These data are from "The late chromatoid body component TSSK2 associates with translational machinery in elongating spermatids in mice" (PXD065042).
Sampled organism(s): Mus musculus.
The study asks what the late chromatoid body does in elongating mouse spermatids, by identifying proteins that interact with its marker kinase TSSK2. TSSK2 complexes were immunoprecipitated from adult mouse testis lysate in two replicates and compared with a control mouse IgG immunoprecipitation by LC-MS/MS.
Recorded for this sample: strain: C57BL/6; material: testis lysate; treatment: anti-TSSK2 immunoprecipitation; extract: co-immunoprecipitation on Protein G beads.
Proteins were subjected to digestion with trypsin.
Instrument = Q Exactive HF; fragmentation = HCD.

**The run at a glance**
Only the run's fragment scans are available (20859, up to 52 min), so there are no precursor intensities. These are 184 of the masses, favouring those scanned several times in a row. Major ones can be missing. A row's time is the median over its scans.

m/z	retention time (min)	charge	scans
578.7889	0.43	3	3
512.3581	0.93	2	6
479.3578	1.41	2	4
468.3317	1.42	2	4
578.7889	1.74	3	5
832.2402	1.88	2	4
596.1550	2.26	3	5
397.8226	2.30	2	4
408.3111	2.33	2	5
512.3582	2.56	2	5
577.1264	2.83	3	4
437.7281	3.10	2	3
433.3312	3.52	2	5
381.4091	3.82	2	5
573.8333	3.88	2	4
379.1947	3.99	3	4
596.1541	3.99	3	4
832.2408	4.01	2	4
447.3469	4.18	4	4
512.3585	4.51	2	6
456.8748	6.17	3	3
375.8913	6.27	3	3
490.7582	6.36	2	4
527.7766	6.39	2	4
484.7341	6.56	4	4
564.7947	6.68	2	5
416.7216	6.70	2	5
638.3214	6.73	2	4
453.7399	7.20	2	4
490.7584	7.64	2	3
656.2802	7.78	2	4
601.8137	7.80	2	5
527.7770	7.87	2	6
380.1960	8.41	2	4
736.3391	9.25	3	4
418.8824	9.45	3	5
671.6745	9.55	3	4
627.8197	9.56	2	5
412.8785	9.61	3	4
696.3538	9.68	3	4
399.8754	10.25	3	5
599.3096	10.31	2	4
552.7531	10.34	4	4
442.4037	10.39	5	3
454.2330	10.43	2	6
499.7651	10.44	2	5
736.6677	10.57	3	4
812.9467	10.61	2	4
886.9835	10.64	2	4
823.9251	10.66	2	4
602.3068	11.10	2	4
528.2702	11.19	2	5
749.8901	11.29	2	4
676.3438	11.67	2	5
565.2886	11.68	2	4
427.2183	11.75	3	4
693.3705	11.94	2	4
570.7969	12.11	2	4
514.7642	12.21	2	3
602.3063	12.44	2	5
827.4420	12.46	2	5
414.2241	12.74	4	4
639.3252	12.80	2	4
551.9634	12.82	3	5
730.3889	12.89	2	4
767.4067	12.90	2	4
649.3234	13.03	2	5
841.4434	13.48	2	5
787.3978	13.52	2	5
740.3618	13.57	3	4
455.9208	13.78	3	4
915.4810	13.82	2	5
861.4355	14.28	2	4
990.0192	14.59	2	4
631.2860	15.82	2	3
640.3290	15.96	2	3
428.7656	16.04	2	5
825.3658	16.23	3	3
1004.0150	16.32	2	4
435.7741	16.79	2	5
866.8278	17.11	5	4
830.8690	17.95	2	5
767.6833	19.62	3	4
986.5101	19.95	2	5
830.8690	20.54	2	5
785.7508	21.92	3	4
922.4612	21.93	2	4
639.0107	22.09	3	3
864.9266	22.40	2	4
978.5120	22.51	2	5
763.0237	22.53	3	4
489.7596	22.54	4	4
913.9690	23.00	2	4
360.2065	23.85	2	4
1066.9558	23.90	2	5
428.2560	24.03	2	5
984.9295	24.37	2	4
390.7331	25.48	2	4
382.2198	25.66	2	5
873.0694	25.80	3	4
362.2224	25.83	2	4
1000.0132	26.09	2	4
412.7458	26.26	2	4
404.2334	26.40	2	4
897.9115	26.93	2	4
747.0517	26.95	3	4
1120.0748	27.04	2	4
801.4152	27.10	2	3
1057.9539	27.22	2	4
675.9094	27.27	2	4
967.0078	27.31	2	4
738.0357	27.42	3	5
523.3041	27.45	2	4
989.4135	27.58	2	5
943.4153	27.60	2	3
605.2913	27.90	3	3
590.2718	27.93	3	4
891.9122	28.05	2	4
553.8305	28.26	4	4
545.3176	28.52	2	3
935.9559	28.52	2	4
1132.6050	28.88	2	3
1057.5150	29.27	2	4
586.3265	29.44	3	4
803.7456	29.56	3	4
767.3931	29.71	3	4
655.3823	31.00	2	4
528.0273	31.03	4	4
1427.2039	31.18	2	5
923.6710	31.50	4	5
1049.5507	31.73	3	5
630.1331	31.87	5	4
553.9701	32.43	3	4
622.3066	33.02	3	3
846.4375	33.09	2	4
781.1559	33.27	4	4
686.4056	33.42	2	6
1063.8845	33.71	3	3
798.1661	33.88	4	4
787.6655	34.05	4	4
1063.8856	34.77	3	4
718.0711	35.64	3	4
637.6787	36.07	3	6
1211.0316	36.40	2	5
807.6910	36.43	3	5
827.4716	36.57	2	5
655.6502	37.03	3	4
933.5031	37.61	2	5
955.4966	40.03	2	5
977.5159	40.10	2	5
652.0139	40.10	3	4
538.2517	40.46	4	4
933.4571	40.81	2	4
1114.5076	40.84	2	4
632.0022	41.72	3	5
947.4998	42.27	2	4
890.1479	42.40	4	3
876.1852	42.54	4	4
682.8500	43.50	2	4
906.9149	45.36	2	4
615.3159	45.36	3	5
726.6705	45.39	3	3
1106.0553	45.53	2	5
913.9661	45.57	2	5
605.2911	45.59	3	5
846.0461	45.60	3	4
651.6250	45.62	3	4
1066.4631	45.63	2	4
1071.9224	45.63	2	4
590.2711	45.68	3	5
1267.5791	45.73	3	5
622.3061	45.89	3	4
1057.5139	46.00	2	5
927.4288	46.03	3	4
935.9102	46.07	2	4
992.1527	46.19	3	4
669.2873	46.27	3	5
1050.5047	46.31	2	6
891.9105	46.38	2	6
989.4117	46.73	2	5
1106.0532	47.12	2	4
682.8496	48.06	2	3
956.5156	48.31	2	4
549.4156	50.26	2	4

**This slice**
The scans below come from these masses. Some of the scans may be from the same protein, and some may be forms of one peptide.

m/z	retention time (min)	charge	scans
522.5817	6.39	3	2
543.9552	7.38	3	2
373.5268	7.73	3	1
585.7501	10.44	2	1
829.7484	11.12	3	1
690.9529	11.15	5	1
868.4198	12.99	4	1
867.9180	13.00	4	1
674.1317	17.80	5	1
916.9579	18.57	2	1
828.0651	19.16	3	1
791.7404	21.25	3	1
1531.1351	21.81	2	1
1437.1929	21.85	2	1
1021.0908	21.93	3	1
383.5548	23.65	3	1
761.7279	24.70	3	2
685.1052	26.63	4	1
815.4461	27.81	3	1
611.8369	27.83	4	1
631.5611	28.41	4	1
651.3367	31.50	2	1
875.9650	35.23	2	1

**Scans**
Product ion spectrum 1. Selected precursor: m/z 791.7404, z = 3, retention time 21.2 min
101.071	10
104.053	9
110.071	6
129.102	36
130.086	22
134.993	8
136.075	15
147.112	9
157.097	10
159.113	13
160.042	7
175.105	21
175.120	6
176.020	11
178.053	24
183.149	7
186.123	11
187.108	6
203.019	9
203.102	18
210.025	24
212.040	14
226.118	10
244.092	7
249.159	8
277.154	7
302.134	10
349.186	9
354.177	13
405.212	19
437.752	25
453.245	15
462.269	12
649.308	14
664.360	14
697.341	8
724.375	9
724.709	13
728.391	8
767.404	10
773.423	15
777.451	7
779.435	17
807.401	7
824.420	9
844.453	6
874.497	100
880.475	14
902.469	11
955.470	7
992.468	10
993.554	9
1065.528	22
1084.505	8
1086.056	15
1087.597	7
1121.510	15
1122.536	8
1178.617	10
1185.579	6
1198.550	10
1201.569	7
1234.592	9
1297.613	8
Explained peaks: 147.11: y1; 664.36: y6; 777.45: y7; 874.50: y8; 437.75: y8++; 1087.60: y10; 1086.06: y21++; 724.38: y21+++; 203.10: b2; 129.10: y1-H2O; 130.09: y1-NH3; 175.11: a2; 226.12: internal-PGA; 354.18: internal-PGAQ; 453.25: internal-PGAQV; 101.07: imm(Q); 104.05: imm(M); 724.71: y21+++ iso1
Leading candidate: TTPGAQVSNLGMENVPLSSTNKK (90%)
From: Spermatogenesis-associated serine-rich protein 2 (Spats2, Q8K1N4)
Likely also present: IYQIYEGTAQIQR [z=2] - 277.15: b2; 405.21: b3; 773.42: y7; 902.47: y8; 1065.53: y9; 1178.62: y10

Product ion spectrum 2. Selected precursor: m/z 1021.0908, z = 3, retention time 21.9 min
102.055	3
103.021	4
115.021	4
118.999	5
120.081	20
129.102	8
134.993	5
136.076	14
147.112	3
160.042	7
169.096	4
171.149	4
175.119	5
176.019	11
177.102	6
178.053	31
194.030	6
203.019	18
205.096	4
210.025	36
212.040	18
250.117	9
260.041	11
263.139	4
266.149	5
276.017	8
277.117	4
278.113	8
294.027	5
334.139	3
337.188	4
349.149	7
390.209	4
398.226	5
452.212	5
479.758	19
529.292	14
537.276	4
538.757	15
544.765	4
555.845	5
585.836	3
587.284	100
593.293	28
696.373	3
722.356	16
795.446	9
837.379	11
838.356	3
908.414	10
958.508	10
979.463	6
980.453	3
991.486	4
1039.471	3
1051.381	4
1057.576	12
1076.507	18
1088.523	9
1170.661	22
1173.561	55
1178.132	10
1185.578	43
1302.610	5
Explained peaks: 175.12: y1; 390.21: y4; 537.28: y5; 722.36: y7; 837.38: y8; 908.41: y9; 979.46: y10; 1076.51: y11; 538.76: y11++; 1173.56: y12; 587.28: y12++; 1302.61: y13; 278.11: b2; 349.15: b3; 1051.38: b9; 250.12: a2; 169.10: internal-PA; 177.10: internal-GF-CO; 205.10: internal-GF; 266.15: internal-PPA; 277.12: internal-FE; 334.14: internal-EGF; 337.19: internal-PPAA; 452.21: internal-PPAAD; 102.06: imm(E); 120.08: imm(F); 136.08: imm(Y)
Leading candidate: NYAGEEEEEGSGSSEGFEPPAADGQFSGAR (90%)
From: Y-box-binding protein 3 (Ybx3, Q9JKB3)

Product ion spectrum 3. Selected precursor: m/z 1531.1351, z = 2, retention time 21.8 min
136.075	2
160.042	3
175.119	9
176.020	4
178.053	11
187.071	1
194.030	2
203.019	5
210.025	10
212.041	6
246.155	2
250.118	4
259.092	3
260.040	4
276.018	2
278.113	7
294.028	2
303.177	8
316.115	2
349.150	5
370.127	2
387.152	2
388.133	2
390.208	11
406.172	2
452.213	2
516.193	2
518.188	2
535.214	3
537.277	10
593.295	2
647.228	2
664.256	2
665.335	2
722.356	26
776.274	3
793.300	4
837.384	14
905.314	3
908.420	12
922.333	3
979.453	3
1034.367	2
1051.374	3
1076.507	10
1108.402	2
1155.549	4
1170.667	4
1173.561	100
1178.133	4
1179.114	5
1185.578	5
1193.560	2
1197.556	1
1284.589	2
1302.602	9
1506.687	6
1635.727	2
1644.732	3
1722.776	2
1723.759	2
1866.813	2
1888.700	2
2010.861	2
Same neutral mass as scan 2, at another charge and at about the same time. The peaks in common include scan 2's y5, y7, y8, y9, y10, y11, y12 and y13.
Explained peaks: 175.12: y1; 246.16: y2; 303.18: y3; 390.21: y4; 537.28: y5; 665.34: y6; 722.36: y7; 837.38: y8; 908.42: y9; 979.45: y10; 1076.51: y11; 1173.56: y12; 1302.60: y13; 1506.69: y15; 1635.73: y16; 1722.78: y17; 1866.81: y19; 2010.86: y21; 278.11: b2; 349.15: b3; 406.17: b4; 535.21: b5; 664.26: b6; 793.30: b7; 922.33: b8; 1051.37: b9; 1108.40: b10; 1888.70: b18; 1155.55: y12-H2O; 1284.59: y13-H2O; 518.19: b5-NH3; 647.23: b6-NH3; 776.27: b7-NH3; 905.31: b8-NH3; 250.12: a2; 187.07: internal-GE; 259.09: internal-EE; 316.12: internal-GEE; 370.13: internal-EEE-H2O; 387.15: internal-AGEE; 388.13: internal-EEE; 452.21: internal-PPAAD; 136.08: imm(Y)
Leading candidate: NYAGEEEEEGSGSSEGFEPPAADGQFSGAR (99%)
From: Y-box-binding protein 3 (Ybx3, Q9JKB3)

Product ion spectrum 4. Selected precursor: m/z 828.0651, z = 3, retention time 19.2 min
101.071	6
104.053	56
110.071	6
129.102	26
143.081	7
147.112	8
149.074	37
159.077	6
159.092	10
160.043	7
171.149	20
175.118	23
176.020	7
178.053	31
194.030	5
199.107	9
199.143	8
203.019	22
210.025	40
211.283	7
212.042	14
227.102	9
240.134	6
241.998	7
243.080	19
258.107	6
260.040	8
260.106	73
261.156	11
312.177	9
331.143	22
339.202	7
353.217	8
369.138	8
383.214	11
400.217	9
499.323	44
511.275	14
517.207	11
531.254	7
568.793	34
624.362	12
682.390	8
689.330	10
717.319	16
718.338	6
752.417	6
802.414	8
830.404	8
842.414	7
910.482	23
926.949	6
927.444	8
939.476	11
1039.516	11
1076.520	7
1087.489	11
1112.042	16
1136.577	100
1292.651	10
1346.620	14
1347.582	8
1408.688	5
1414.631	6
Explained peaks: 175.12: y1; 312.18: y2; 383.21: y3; 511.28: y4; 624.36: y5; 752.42: y6; 910.48: y8; 1039.52: y9; 1136.58: y10; 568.79: y10++; 926.95: y17++; 1076.52: y20++; 1112.04: y21++; 260.11: b2; 331.14: b3; 517.21: b5; 243.08: b2-NH3; 159.08: internal-GT; 199.11: internal-PE-CO; 227.10: internal-PE; 258.11: internal-AGE; 400.22: internal-KDGV; 101.07: imm(Q); 104.05: imm(M); 110.07: imm(H); 927.44: y17++ iso1
Leading candidate: MQAGEIGEMKDGVPEGTQLQAHR (99%)
From: Y-box-binding protein 3 (Ybx3, Q9JKB3)

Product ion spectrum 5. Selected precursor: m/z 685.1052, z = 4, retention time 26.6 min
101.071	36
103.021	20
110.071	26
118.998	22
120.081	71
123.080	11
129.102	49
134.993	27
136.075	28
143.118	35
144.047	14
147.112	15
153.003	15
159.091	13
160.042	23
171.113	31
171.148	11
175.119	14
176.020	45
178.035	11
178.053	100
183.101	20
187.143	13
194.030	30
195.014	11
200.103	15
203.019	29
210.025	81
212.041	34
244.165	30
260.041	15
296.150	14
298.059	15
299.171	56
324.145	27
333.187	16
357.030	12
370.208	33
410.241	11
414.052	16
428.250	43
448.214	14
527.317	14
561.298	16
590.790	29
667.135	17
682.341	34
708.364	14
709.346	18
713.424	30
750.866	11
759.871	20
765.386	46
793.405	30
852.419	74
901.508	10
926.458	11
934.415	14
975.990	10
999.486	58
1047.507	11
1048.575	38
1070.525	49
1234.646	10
Explained peaks: 147.11: y1; 682.34: y12++; 934.42: b8; 1047.51: b9; 129.10: y1-H2O; 110.07: imm(H)
Leading candidate: ETTMKDLDIITIPSHNVVMVHESK (60%)
From: Kinesin-like protein KIF2B (Kif2b, Q8C0N1), if the peptide is right

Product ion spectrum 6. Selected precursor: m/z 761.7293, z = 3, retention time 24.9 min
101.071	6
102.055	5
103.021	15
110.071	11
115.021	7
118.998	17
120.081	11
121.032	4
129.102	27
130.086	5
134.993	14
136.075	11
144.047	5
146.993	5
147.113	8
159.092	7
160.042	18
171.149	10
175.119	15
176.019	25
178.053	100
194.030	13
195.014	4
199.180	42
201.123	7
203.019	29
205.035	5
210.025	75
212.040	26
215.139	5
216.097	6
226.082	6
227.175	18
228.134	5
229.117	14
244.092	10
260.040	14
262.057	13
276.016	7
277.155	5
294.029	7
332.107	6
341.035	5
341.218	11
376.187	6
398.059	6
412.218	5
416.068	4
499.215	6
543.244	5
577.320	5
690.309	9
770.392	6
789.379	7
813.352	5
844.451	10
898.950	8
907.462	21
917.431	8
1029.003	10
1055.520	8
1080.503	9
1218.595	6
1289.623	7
Explained peaks: 175.12: y1; 770.39: y7; 1055.52: y10; 1218.60: y11; 1289.62: y12; 907.46: y18++; 1029.00: y20++; 227.18: b2; 341.22: b3; 898.95: y18-NH3++; 199.18: a2; 412.22: internal-PTAAA; 102.06: imm(E); 110.07: imm(H); 136.08: imm(Y)
Leading candidate: IINEPTAAAIAYGLDKGSHGER (90%)
From: Heat shock 70 kDa protein 1-like (Hspa1l, P16627)

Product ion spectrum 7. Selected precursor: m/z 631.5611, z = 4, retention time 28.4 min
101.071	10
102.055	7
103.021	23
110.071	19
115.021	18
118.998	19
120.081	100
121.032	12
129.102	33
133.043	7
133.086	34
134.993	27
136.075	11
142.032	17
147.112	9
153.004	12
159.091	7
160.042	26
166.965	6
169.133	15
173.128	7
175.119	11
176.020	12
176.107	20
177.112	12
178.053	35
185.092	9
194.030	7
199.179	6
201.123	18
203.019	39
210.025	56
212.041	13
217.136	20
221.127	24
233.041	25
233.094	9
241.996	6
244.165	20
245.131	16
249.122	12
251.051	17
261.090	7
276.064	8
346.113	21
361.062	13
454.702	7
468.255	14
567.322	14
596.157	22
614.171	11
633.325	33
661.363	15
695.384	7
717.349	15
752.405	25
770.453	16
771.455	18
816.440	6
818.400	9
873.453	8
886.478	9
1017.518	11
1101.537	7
Explained peaks: 147.11: y1; 244.17: y2; 468.26: y4; 567.32: y5; 695.38: y6; 752.41: y7; 1101.54: y10; 886.48: y16++; 249.12: b2; 129.10: y1-H2O; 221.13: a2; 101.07: imm(Q); 102.06: imm(E); 110.07: imm(H); 120.08: imm(F); 133.04: imm(C(cam))
Leading candidate: FTC[Carbamidomethyl]DVETLKQSIDSFGQVSHPK (90%)
From: Spermatogenesis-associated serine-rich protein 2 (Spats2, Q8K1N4)

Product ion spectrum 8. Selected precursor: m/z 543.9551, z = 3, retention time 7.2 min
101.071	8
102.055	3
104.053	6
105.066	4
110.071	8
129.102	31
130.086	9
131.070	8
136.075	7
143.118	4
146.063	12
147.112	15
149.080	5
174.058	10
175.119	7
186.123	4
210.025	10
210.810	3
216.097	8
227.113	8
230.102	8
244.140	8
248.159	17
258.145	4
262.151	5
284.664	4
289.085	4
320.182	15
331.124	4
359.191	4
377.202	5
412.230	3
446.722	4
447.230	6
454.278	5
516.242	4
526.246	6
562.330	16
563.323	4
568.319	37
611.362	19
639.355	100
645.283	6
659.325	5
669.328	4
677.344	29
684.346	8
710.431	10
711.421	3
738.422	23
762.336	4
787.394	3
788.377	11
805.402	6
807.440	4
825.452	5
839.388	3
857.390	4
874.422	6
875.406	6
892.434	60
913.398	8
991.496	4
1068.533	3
Explained peaks: 147.11: y1; 248.16: y2; 377.20: y3; 677.34: y6; 805.40: y7; 892.43: y8; 446.72: y8++; 991.50: y9; 244.14: b2; 454.28: b4; 568.32: b5; 284.66: b5++; 639.36: b6; 320.18: b6++; 738.42: b7; 825.45: b8; 1068.53: b10; 129.10: y1-H2O; 130.09: y1-NH3; 359.19: y3-H2O; 787.39: y7-H2O; 788.38: y7-NH3; 874.42: y8-H2O; 875.41: y8-NH3; 227.11: b2-NH3; 807.44: b8-H2O; 611.36: a6; 710.43: a7; 186.12: internal-GK; 216.10: internal-SQ; 258.15: internal-KE; 331.12: internal-SQD; 101.07: imm(Q); 102.06: imm(E)
Leading candidate: SRPLNAVSQDGKETK (99%)
From: Y-box-binding protein 3 (Ybx3, Q9JKB3)

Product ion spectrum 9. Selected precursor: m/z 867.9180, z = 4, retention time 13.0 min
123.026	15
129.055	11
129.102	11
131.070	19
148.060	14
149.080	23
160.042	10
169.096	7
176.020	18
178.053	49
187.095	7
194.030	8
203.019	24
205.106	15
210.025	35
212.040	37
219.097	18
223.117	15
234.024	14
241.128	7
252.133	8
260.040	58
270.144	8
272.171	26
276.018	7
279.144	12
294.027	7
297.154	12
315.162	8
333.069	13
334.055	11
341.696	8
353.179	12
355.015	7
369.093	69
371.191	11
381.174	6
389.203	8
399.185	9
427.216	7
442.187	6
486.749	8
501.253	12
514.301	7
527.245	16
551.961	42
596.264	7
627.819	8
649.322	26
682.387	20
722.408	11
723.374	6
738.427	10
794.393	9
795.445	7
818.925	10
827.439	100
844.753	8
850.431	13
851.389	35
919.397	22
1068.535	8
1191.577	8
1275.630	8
Explained peaks: 148.06: y1; 219.10: y2; 919.40: y9; 738.43: b7; 1068.54: b10; 1191.58: b23++; 1275.63: b25++
Leading candidate: SRPLNAVSQDGKETKAGEAPTEN[Deamidated]PAPATEQSSAE (25%); SRPLNAVSQDGKETKAGEAPTENPAPATEQSSAE picked at isotope +1 (25%)
From: Y-box-binding protein 3 (Ybx3, Q9JKB3), if the peptide is right

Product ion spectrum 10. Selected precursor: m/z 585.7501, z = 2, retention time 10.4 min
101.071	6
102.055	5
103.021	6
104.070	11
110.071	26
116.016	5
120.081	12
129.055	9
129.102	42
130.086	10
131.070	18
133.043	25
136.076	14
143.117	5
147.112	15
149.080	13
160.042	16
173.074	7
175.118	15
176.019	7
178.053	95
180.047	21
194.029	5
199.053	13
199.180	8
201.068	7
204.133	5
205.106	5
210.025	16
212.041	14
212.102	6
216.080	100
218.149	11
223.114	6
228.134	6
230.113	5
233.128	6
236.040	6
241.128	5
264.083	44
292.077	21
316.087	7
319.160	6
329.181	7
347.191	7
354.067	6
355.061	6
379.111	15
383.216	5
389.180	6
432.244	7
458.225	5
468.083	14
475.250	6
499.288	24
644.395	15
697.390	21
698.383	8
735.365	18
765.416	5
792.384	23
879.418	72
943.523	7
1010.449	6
Explained peaks: 147.11: y1; 218.15: y2; 347.19: y3; 475.25: y4; 735.37: y6; 792.38: y7; 879.42: y8; 1010.45: y9; 292.08: b2; 379.11: b3; 129.10: y1-H2O; 130.09: y1-NH3; 329.18: y3-H2O; 458.23: y4-NH3; 133.04: a1; 264.08: a2; 389.18: internal-PYQ; 101.07: imm(Q); 102.06: imm(E); 136.08: imm(Y)
Leading candidate: C[Carbamidomethyl]MSGPYQEAK (99%)
From: Adenosine deaminase domain-containing protein 1 (Adad1, Q5SUE7)

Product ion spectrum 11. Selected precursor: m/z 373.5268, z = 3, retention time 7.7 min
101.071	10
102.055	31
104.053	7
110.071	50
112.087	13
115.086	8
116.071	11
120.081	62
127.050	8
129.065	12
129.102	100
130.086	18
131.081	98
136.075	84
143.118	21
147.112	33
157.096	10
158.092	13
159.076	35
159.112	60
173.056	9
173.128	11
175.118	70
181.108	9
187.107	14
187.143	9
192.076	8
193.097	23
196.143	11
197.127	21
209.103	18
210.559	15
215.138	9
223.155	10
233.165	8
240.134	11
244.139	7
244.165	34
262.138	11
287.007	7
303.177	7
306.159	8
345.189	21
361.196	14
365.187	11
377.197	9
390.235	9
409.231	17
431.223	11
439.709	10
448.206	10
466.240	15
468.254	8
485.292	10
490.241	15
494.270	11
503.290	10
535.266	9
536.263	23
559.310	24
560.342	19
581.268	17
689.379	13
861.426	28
Explained peaks: 147.11: y1; 262.14: y2; 390.24: y3; 560.34: y5; 689.38: y6; 345.19: y6++; 861.43: y8; 431.22: y8++; 159.08: b2; 129.10: y1-H2O; 130.09: y1-NH3; 187.11: y3-NH3++; 240.13: b3-H2O; 131.08: a2; 102.06: imm(E)
Leading candidate: SAVGDEGLKDK (99%)
From: Heat shock 70 kDa protein 1-like (Hspa1l, P16627)

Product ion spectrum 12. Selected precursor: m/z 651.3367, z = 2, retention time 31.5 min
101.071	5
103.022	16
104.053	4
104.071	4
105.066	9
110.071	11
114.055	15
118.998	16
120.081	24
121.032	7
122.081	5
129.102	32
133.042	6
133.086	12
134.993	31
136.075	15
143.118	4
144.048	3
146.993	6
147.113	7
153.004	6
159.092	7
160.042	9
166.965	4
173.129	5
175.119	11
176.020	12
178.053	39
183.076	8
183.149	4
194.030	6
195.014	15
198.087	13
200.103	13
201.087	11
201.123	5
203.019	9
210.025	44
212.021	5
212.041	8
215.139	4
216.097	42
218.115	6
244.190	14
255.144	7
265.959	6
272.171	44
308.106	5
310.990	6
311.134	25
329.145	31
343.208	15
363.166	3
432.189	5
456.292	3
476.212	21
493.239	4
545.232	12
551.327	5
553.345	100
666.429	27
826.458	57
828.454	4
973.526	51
Explained peaks: 175.12: y1; 272.17: y2; 343.21: y3; 456.29: y4; 553.35: y5; 666.43: y6; 826.46: y7; 973.53: y8; 114.06: b1; 201.09: b2; 329.15: b3; 476.21: b4; 255.14: y2-NH3; 183.08: b2-H2O; 311.13: b3-H2O; 198.09: internal-SQ-H2O; 216.10: internal-SQ; 308.11: internal-FC[Carbamidomethyl]; 363.17: internal-SQF; 101.07: imm(Q); 120.08: imm(F); 133.04: imm(C(cam))
Leading candidate: [Acetyl]-ASQFC[Carbamidomethyl]LPLAPR (99%)
From: Kinesin-like protein KIF2B (Kif2b, Q8C0N1)

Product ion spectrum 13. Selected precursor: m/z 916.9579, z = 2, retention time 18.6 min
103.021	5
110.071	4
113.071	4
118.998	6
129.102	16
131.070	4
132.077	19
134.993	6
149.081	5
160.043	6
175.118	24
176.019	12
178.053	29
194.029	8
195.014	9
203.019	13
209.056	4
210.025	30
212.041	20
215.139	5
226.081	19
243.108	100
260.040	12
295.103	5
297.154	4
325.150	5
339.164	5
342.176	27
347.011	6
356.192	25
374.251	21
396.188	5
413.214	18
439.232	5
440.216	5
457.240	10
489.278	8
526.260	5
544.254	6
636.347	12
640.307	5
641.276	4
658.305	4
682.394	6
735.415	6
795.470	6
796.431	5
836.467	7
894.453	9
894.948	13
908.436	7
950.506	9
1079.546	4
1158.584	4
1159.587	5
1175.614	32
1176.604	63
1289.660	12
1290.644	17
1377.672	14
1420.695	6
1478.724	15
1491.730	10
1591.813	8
Explained peaks: 175.12: y1; 374.25: y3; 489.28: y4; 636.35: y5; 735.42: y6; 836.47: y7; 950.51: y8; 1175.61: y10; 1289.66: y11; 1420.70: y12; 1491.73: y13; 243.11: b2; 342.18: b3; 413.21: b4; 544.25: b5; 658.31: b6; 1158.58: y10-NH3; 226.08: b2-NH3; 325.15: b3-NH3; 396.19: b4-NH3; 641.28: b6-NH3; 908.44: precursor-NH3++; 1159.59: y10-NH3 iso1
Leading candidate: NQVAMNPQNTVFDAKR (99%)
From: Heat shock 70 kDa protein 1-like (Hspa1l, P16627)

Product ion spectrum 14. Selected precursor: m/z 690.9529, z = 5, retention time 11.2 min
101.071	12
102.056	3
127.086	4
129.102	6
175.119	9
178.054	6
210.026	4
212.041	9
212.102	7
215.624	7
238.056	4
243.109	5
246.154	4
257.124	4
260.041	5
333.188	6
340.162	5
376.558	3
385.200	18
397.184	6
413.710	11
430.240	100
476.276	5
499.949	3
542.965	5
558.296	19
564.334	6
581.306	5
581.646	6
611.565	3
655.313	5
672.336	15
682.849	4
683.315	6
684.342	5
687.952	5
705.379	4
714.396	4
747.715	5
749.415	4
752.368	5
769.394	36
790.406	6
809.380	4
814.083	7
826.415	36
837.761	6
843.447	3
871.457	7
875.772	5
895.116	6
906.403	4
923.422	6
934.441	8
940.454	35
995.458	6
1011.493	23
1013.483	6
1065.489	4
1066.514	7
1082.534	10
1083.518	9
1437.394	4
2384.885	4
Explained peaks: 175.12: y1; 246.15: y2; 333.19: y3; 430.24: y4; 215.62: y4++; 558.30: y5; 672.34: y6; 769.39: y7; 385.20: y7++; 826.42: y8; 413.71: y8++; 940.45: y9; 1011.49: y10; 1082.53: y11; 564.33: b11++; 376.56: b11+++; 476.28: b14+++; 749.42: b15++; 499.95: b15+++; 542.97: b16+++; 871.46: b17++; 581.31: b17+++; 747.72: b21+++; 790.41: b22+++; 814.08: b23+++; 837.76: b24+++; 875.77: b25+++; 655.31: y6-NH3; 752.37: y7-NH3; 809.38: y8-NH3; 923.42: y9-NH3; 212.10: internal-PN; 243.11: internal-NQ; 257.12: internal-QQ; 340.16: internal-PNQ; 397.18: internal-GPNQ; 101.07: imm(Q); 102.06: imm(E)
Leading candidate: RGPARPRPAPAIGEAEDKENQQAANGPNQPSAR (99%)
From: Y-box-binding protein 3 (Ybx3, Q9JKB3)

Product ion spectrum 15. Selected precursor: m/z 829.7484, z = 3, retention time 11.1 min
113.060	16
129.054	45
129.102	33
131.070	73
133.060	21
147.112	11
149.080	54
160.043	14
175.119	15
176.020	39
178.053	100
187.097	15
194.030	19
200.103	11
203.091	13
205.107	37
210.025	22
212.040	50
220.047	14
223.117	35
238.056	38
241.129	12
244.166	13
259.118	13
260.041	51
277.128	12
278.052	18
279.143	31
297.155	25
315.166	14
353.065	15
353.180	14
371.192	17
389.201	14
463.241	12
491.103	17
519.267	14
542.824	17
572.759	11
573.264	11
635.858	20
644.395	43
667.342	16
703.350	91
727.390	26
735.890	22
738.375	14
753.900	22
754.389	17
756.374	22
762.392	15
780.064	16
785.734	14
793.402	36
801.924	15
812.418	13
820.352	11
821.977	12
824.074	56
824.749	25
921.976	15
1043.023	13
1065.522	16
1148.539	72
Explained peaks: 133.06: y1; 542.82: b11++; 635.86: b13++; 735.89: b15++; 793.40: b16++; 921.98: b18++; 1043.02: b20++; 727.39: b15-NH3++; 824.07: precursor-NH3+++
Leading candidate: GPARPRPAPAIGEAEDKENQQAAN (90%)
From: Y-box-binding protein 3 (Ybx3, Q9JKB3)

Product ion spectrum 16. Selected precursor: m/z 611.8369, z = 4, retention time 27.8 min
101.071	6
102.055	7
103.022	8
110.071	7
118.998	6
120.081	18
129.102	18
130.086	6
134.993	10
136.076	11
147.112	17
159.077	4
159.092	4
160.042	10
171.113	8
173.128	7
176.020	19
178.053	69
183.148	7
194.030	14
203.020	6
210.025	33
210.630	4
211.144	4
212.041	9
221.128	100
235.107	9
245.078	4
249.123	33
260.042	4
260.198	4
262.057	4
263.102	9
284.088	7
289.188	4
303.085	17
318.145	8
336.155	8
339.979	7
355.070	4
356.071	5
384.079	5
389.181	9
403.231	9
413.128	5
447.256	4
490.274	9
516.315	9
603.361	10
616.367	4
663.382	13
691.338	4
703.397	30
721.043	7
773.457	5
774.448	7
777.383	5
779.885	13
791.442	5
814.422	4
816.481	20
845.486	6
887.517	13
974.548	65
Explained peaks: 147.11: y1; 779.89: y17++; 721.04: y23+++; 171.11: b2; 773.46: b8; 129.10: y1-H2O; 130.09: y1-NH3; 102.06: imm(E); 110.07: imm(H)
Leading candidate: LGLPLAAHLPASLGGEGAKDSVGGEK (60%)
From: Adenosine deaminase domain-containing protein 1 (Adad1, Q5SUE7), if the peptide is right

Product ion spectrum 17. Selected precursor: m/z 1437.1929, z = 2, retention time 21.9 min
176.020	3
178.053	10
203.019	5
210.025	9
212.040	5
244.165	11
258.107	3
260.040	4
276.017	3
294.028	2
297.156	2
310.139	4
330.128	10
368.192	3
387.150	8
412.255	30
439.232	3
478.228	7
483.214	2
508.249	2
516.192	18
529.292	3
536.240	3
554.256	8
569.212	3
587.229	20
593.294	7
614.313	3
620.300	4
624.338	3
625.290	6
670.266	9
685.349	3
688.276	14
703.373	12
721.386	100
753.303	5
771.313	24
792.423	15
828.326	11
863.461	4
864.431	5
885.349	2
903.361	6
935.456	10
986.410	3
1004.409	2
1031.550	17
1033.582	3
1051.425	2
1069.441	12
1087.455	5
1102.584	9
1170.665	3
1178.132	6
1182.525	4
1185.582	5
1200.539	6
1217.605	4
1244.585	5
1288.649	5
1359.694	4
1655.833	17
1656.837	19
Explained peaks: 244.17: y2; 412.26: y4; 624.34: y6; 721.39: y7; 792.42: y8; 863.46: y9; 1031.55: y11; 1102.58: y12; 1217.61: y13; 1288.65: y14; 1359.69: y15; 1655.83: y18; 330.13: b3; 387.15: b4; 516.19: b5; 587.23: b6; 688.28: b7; 903.36: b10; 1004.41: b11; 703.37: y7-H2O; 670.27: b7-H2O; 771.31: b8-H2O; 885.35: b10-H2O; 986.41: b11-H2O; 1087.46: b12-H2O; 1200.54: b13-H2O; 258.11: internal-EAG; 297.16: internal-PQA; 310.14: internal-PPD; 368.19: internal-PQAA; 439.23: internal-PQAAA; 478.23: internal-PPDPA; 554.26: internal-PQAAAD; 1656.84: y18 iso1
Leading candidate: [Acetyl]-SEAGEATTGGTTLPQAAADAPAAAPPDPAPK (99%)
From: Y-box-binding protein 3 (Ybx3, Q9JKB3)

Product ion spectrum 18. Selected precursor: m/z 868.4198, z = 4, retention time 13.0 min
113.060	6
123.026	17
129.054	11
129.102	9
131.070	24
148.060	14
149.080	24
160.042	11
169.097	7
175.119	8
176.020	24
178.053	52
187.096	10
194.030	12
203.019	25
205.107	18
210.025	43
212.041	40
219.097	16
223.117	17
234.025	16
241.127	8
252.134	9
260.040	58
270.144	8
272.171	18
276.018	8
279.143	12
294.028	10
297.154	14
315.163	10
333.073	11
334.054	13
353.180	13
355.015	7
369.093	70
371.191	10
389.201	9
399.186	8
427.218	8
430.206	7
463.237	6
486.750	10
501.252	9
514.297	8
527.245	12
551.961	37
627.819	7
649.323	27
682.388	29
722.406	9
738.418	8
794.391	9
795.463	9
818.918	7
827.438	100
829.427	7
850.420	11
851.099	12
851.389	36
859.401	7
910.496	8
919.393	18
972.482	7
Explained peaks: 148.06: y1; 219.10: y2; 919.39: y9; 738.42: b7; 794.39: b23+++; 850.42: b25+++
Leading candidate: SRPLNAVSQDGKETKAGEAPTENPAPATEQSSAE picked at isotope +3 (55%)
From: Y-box-binding protein 3 (Ybx3, Q9JKB3), if the peptide is right

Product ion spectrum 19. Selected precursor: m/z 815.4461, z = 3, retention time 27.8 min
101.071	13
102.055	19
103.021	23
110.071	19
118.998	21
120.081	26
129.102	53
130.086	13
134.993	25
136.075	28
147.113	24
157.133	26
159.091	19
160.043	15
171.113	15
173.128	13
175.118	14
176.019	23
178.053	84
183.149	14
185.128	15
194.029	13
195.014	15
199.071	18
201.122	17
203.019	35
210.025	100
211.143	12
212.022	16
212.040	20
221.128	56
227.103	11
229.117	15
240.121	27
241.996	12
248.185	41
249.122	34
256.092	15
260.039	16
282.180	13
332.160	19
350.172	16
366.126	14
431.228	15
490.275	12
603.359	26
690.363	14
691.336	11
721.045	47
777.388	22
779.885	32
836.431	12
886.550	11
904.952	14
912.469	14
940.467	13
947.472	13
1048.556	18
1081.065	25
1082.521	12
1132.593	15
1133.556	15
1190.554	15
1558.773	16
Explained peaks: 147.11: y1; 691.34: y7; 947.47: y10; 1133.56: y12; 1190.55: y13; 1558.77: y17; 779.89: y17++; 836.43: y18++; 904.95: y19++; 940.47: y20++; 1081.07: y23++; 721.05: y23+++; 171.11: b2; 886.55: b9; 129.10: y1-H2O; 130.09: y1-NH3; 102.06: imm(E); 110.07: imm(H)
Leading candidate: LGLPLAAHLPASLGGEGAKDSVGGEK (90%)
From: Adenosine deaminase domain-containing protein 1 (Adad1, Q5SUE7)

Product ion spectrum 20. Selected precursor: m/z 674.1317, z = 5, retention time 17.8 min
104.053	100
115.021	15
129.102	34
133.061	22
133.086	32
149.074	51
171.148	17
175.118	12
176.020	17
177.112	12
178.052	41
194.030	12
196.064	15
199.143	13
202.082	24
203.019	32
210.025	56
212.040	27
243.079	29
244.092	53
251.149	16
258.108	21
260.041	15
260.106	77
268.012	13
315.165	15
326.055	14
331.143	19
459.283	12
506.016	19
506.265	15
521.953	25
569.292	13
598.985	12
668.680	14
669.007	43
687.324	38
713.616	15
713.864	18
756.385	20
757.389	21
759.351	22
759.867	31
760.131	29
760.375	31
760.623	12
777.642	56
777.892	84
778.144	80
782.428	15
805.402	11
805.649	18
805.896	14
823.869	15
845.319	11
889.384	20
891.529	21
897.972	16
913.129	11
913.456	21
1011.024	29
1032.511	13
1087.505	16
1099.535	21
Relative to scan 4, the neutral mass is about 884.45 Da heavier. The peaks in common include scan 4's b2, b3 and y1. Shifted by that mass, divided by the ion's charge: scan 4's y10++ to 1011.02 (y17++ here).
Explained peaks: 175.12: y1; 897.97: y15++; 598.99: y15+++; 1011.02: y17++; 913.13: y24+++; 260.11: b2; 331.14: b3; 687.32: b7; 1032.51: b28+++; 243.08: b2-NH3; 258.11: internal-AGE; 104.05: imm(M); 913.46: y24+++ iso1
Leading candidate: MQAGEIGEMKDGVPEGTQLQAHRNPTYRPR (90%)
From: Y-box-binding protein 3 (Ybx3, Q9JKB3)

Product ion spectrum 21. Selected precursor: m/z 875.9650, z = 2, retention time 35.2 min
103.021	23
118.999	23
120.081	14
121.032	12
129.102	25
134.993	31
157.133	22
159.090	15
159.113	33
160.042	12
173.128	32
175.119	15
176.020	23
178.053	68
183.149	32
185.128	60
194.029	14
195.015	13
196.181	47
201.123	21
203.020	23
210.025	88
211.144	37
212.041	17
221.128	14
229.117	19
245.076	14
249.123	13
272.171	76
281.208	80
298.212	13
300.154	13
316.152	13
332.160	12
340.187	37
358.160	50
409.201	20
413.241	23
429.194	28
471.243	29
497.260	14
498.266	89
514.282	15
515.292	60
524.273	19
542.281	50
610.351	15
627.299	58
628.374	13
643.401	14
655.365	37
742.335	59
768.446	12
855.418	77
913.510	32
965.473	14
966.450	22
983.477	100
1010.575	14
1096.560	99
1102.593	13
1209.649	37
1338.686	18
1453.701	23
Explained peaks: 175.12: y1; 272.17: y2; 498.27: y4; 742.34: y6; 855.42: y7; 983.48: y8; 1096.56: y9; 1209.65: y10; 1338.69: y11; 1453.70: y12; 185.13: b2; 298.21: b3; 413.24: b4; 542.28: b5; 655.37: b6; 768.45: b7; 965.47: y8-H2O; 966.45: y8-NH3; 524.27: b5-H2O; 157.13: a2; 514.28: a5; 201.12: internal-LD-CO; 229.12: internal-LD; 245.08: internal-DE; 300.15: internal-ALD; 358.16: internal-LDE; 429.19: internal-ALDE; 471.24: internal-LDEL
Leading candidate: LALDELLQLDEPEPR (99%)
From: Adenosine deaminase domain-containing protein 1 (Adad1, Q5SUE7)

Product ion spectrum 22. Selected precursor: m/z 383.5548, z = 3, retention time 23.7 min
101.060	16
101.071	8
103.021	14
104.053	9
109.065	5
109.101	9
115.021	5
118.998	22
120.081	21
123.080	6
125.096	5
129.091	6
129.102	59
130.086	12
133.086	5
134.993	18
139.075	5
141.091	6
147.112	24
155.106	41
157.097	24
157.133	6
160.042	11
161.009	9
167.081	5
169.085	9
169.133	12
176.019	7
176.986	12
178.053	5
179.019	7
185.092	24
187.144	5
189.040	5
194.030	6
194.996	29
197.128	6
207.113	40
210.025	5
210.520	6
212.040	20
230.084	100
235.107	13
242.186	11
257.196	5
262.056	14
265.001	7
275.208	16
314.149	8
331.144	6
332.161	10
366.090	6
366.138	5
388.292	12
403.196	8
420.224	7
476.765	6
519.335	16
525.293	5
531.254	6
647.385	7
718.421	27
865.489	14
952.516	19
Explained peaks: 147.11: y1; 275.21: y2; 388.29: y3; 519.34: y4; 647.39: y5; 718.42: y6; 865.49: y7; 952.52: y8; 476.77: y8++; 525.29: y9++; 197.13: b2; 129.10: y1-H2O; 130.09: y1-NH3; 257.20: y2-H2O; 169.13: a2; 314.15: internal-PSF-H2O; 331.14: internal-AQM; 332.16: internal-PSF; 403.20: internal-PSFA; 531.25: internal-PSFAQ; 101.07: imm(Q); 104.05: imm(M); 120.08: imm(F)
Leading candidate: VPSFAQMLKK (99%)
From: Adenosine deaminase domain-containing protein 1 (Adad1, Q5SUE7)

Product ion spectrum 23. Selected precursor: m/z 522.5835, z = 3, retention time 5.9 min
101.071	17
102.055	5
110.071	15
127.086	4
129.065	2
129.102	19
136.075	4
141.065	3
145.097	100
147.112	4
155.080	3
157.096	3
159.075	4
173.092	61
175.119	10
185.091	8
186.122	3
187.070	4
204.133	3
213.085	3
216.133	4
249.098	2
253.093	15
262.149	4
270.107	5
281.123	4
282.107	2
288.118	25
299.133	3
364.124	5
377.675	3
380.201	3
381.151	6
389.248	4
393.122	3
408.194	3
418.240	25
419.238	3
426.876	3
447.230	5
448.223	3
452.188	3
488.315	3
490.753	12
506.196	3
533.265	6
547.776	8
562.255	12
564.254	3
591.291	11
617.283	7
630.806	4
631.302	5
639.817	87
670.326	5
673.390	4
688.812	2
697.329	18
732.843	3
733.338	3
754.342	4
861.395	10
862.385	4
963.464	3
Explained peaks: 175.12: y1; 418.24: y4; 533.27: y5; 670.33: y6; 490.75: y9++; 547.78: y10++; 591.29: y11++; 639.82: y12++; 697.33: y13++; 732.84: y14++; 173.09: b2; 288.12: b3; 630.81: y12-H2O++; 631.30: y12-NH3++; 688.81: y13-NH3++; 155.08: b2-H2O; 270.11: b3-H2O; 145.10: a2; 129.10: internal-VG-CO; 157.10: internal-VG; 159.08: internal-AD-CO; 185.09: internal-PS; 187.07: internal-AD; 213.09: internal-DP; 253.09: internal-HD; 281.12: internal-PSN-H2O; 299.13: internal-PSN; 110.07: imm(H); 733.34: y14++ iso1
Leading candidate: TADPSNPGRHDSVGR (99%)
From: Spermatogenesis-associated serine-rich protein 2 (Spats2, Q8K1N4)

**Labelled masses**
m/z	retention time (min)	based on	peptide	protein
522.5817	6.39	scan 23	TADPSNPGRHDSVGR	Spats2
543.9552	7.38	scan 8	SRPLNAVSQDGKETK	Ybx3
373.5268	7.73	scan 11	SAVGDEGLKDK	Hspa1l
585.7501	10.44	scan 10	C[Carbamidomethyl]MSGPYQEAK	Adad1
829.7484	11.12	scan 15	GPARPRPAPAIGEAEDKENQQAAN	Ybx3
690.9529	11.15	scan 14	RGPARPRPAPAIGEAEDKENQQAANGPNQPSAR	Ybx3
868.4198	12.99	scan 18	SRPLNAVSQDGKETKAGEAPTENPAPATEQSSAE picked at isotope +3 (uncertain)	Ybx3, if the peptide is right
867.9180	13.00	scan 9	SRPLNAVSQDGKETKAGEAPTEN[Deamidated]PAPATEQSSAE (only a guess)	Ybx3, if the peptide is right
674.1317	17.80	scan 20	MQAGEIGEMKDGVPEGTQLQAHRNPTYRPR	Ybx3
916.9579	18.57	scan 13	NQVAMNPQNTVFDAKR	Hspa1l
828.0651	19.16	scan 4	MQAGEIGEMKDGVPEGTQLQAHR	Ybx3
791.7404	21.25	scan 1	TTPGAQVSNLGMENVPLSSTNKK	Spats2
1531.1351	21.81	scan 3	NYAGEEEEEGSGSSEGFEPPAADGQFSGAR	Ybx3
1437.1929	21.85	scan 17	[Acetyl]-SEAGEATTGGTTLPQAAADAPAAAPPDPAPK	Ybx3
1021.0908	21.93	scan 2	NYAGEEEEEGSGSSEGFEPPAADGQFSGAR	Ybx3
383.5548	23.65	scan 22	VPSFAQMLKK	Adad1
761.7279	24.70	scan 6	IINEPTAAAIAYGLDKGSHGER	Hspa1l
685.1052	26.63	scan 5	ETTMKDLDIITIPSHNVVMVHESK (uncertain)	Kif2b, if the peptide is right
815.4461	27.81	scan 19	LGLPLAAHLPASLGGEGAKDSVGGEK	Adad1
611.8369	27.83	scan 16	LGLPLAAHLPASLGGEGAKDSVGGEK (uncertain)	Adad1, if the peptide is right
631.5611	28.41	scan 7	FTC[Carbamidomethyl]DVETLKQSIDSFGQVSHPK	Spats2
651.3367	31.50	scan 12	[Acetyl]-ASQFC[Carbamidomethyl]LPLAPR	Kif2b
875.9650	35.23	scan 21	LALDELLQLDEPEPR	Adad1

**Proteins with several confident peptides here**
- Scans 1, 7 and 23: 3 peptides of Spermatogenesis-associated serine-rich protein 2 (Spats2, Q8K1N4). These scans cover residues 211-233, 354-375 and 461-475 of its 545 residues.
- Scans 2, 3, 4, 8, 14, 15, 17 and 20: 7 peptides of Y-box-binding protein 3 (Ybx3, Q9JKB3). These scans cover residues 2-32, 183-212, 251-280, 283-315 and 328-342 of its 361 residues. Scans 9 and 18 may belong here too.
- Scans 6, 11 and 13: 3 peptides of Heat shock 70 kDa protein 1-like (Hspa1l, P16627). These scans cover residues 59-74, 174-195 and 553-563 of its 641 residues.
- Scans 10, 19, 21 and 22: 4 peptides of Adenosine deaminase domain-containing protein 1 (Adad1, Q5SUE7). These scans cover residues 17-42, 55-64, 199-213 and 583-592 of its 619 residues. Scan 16 may belong here too.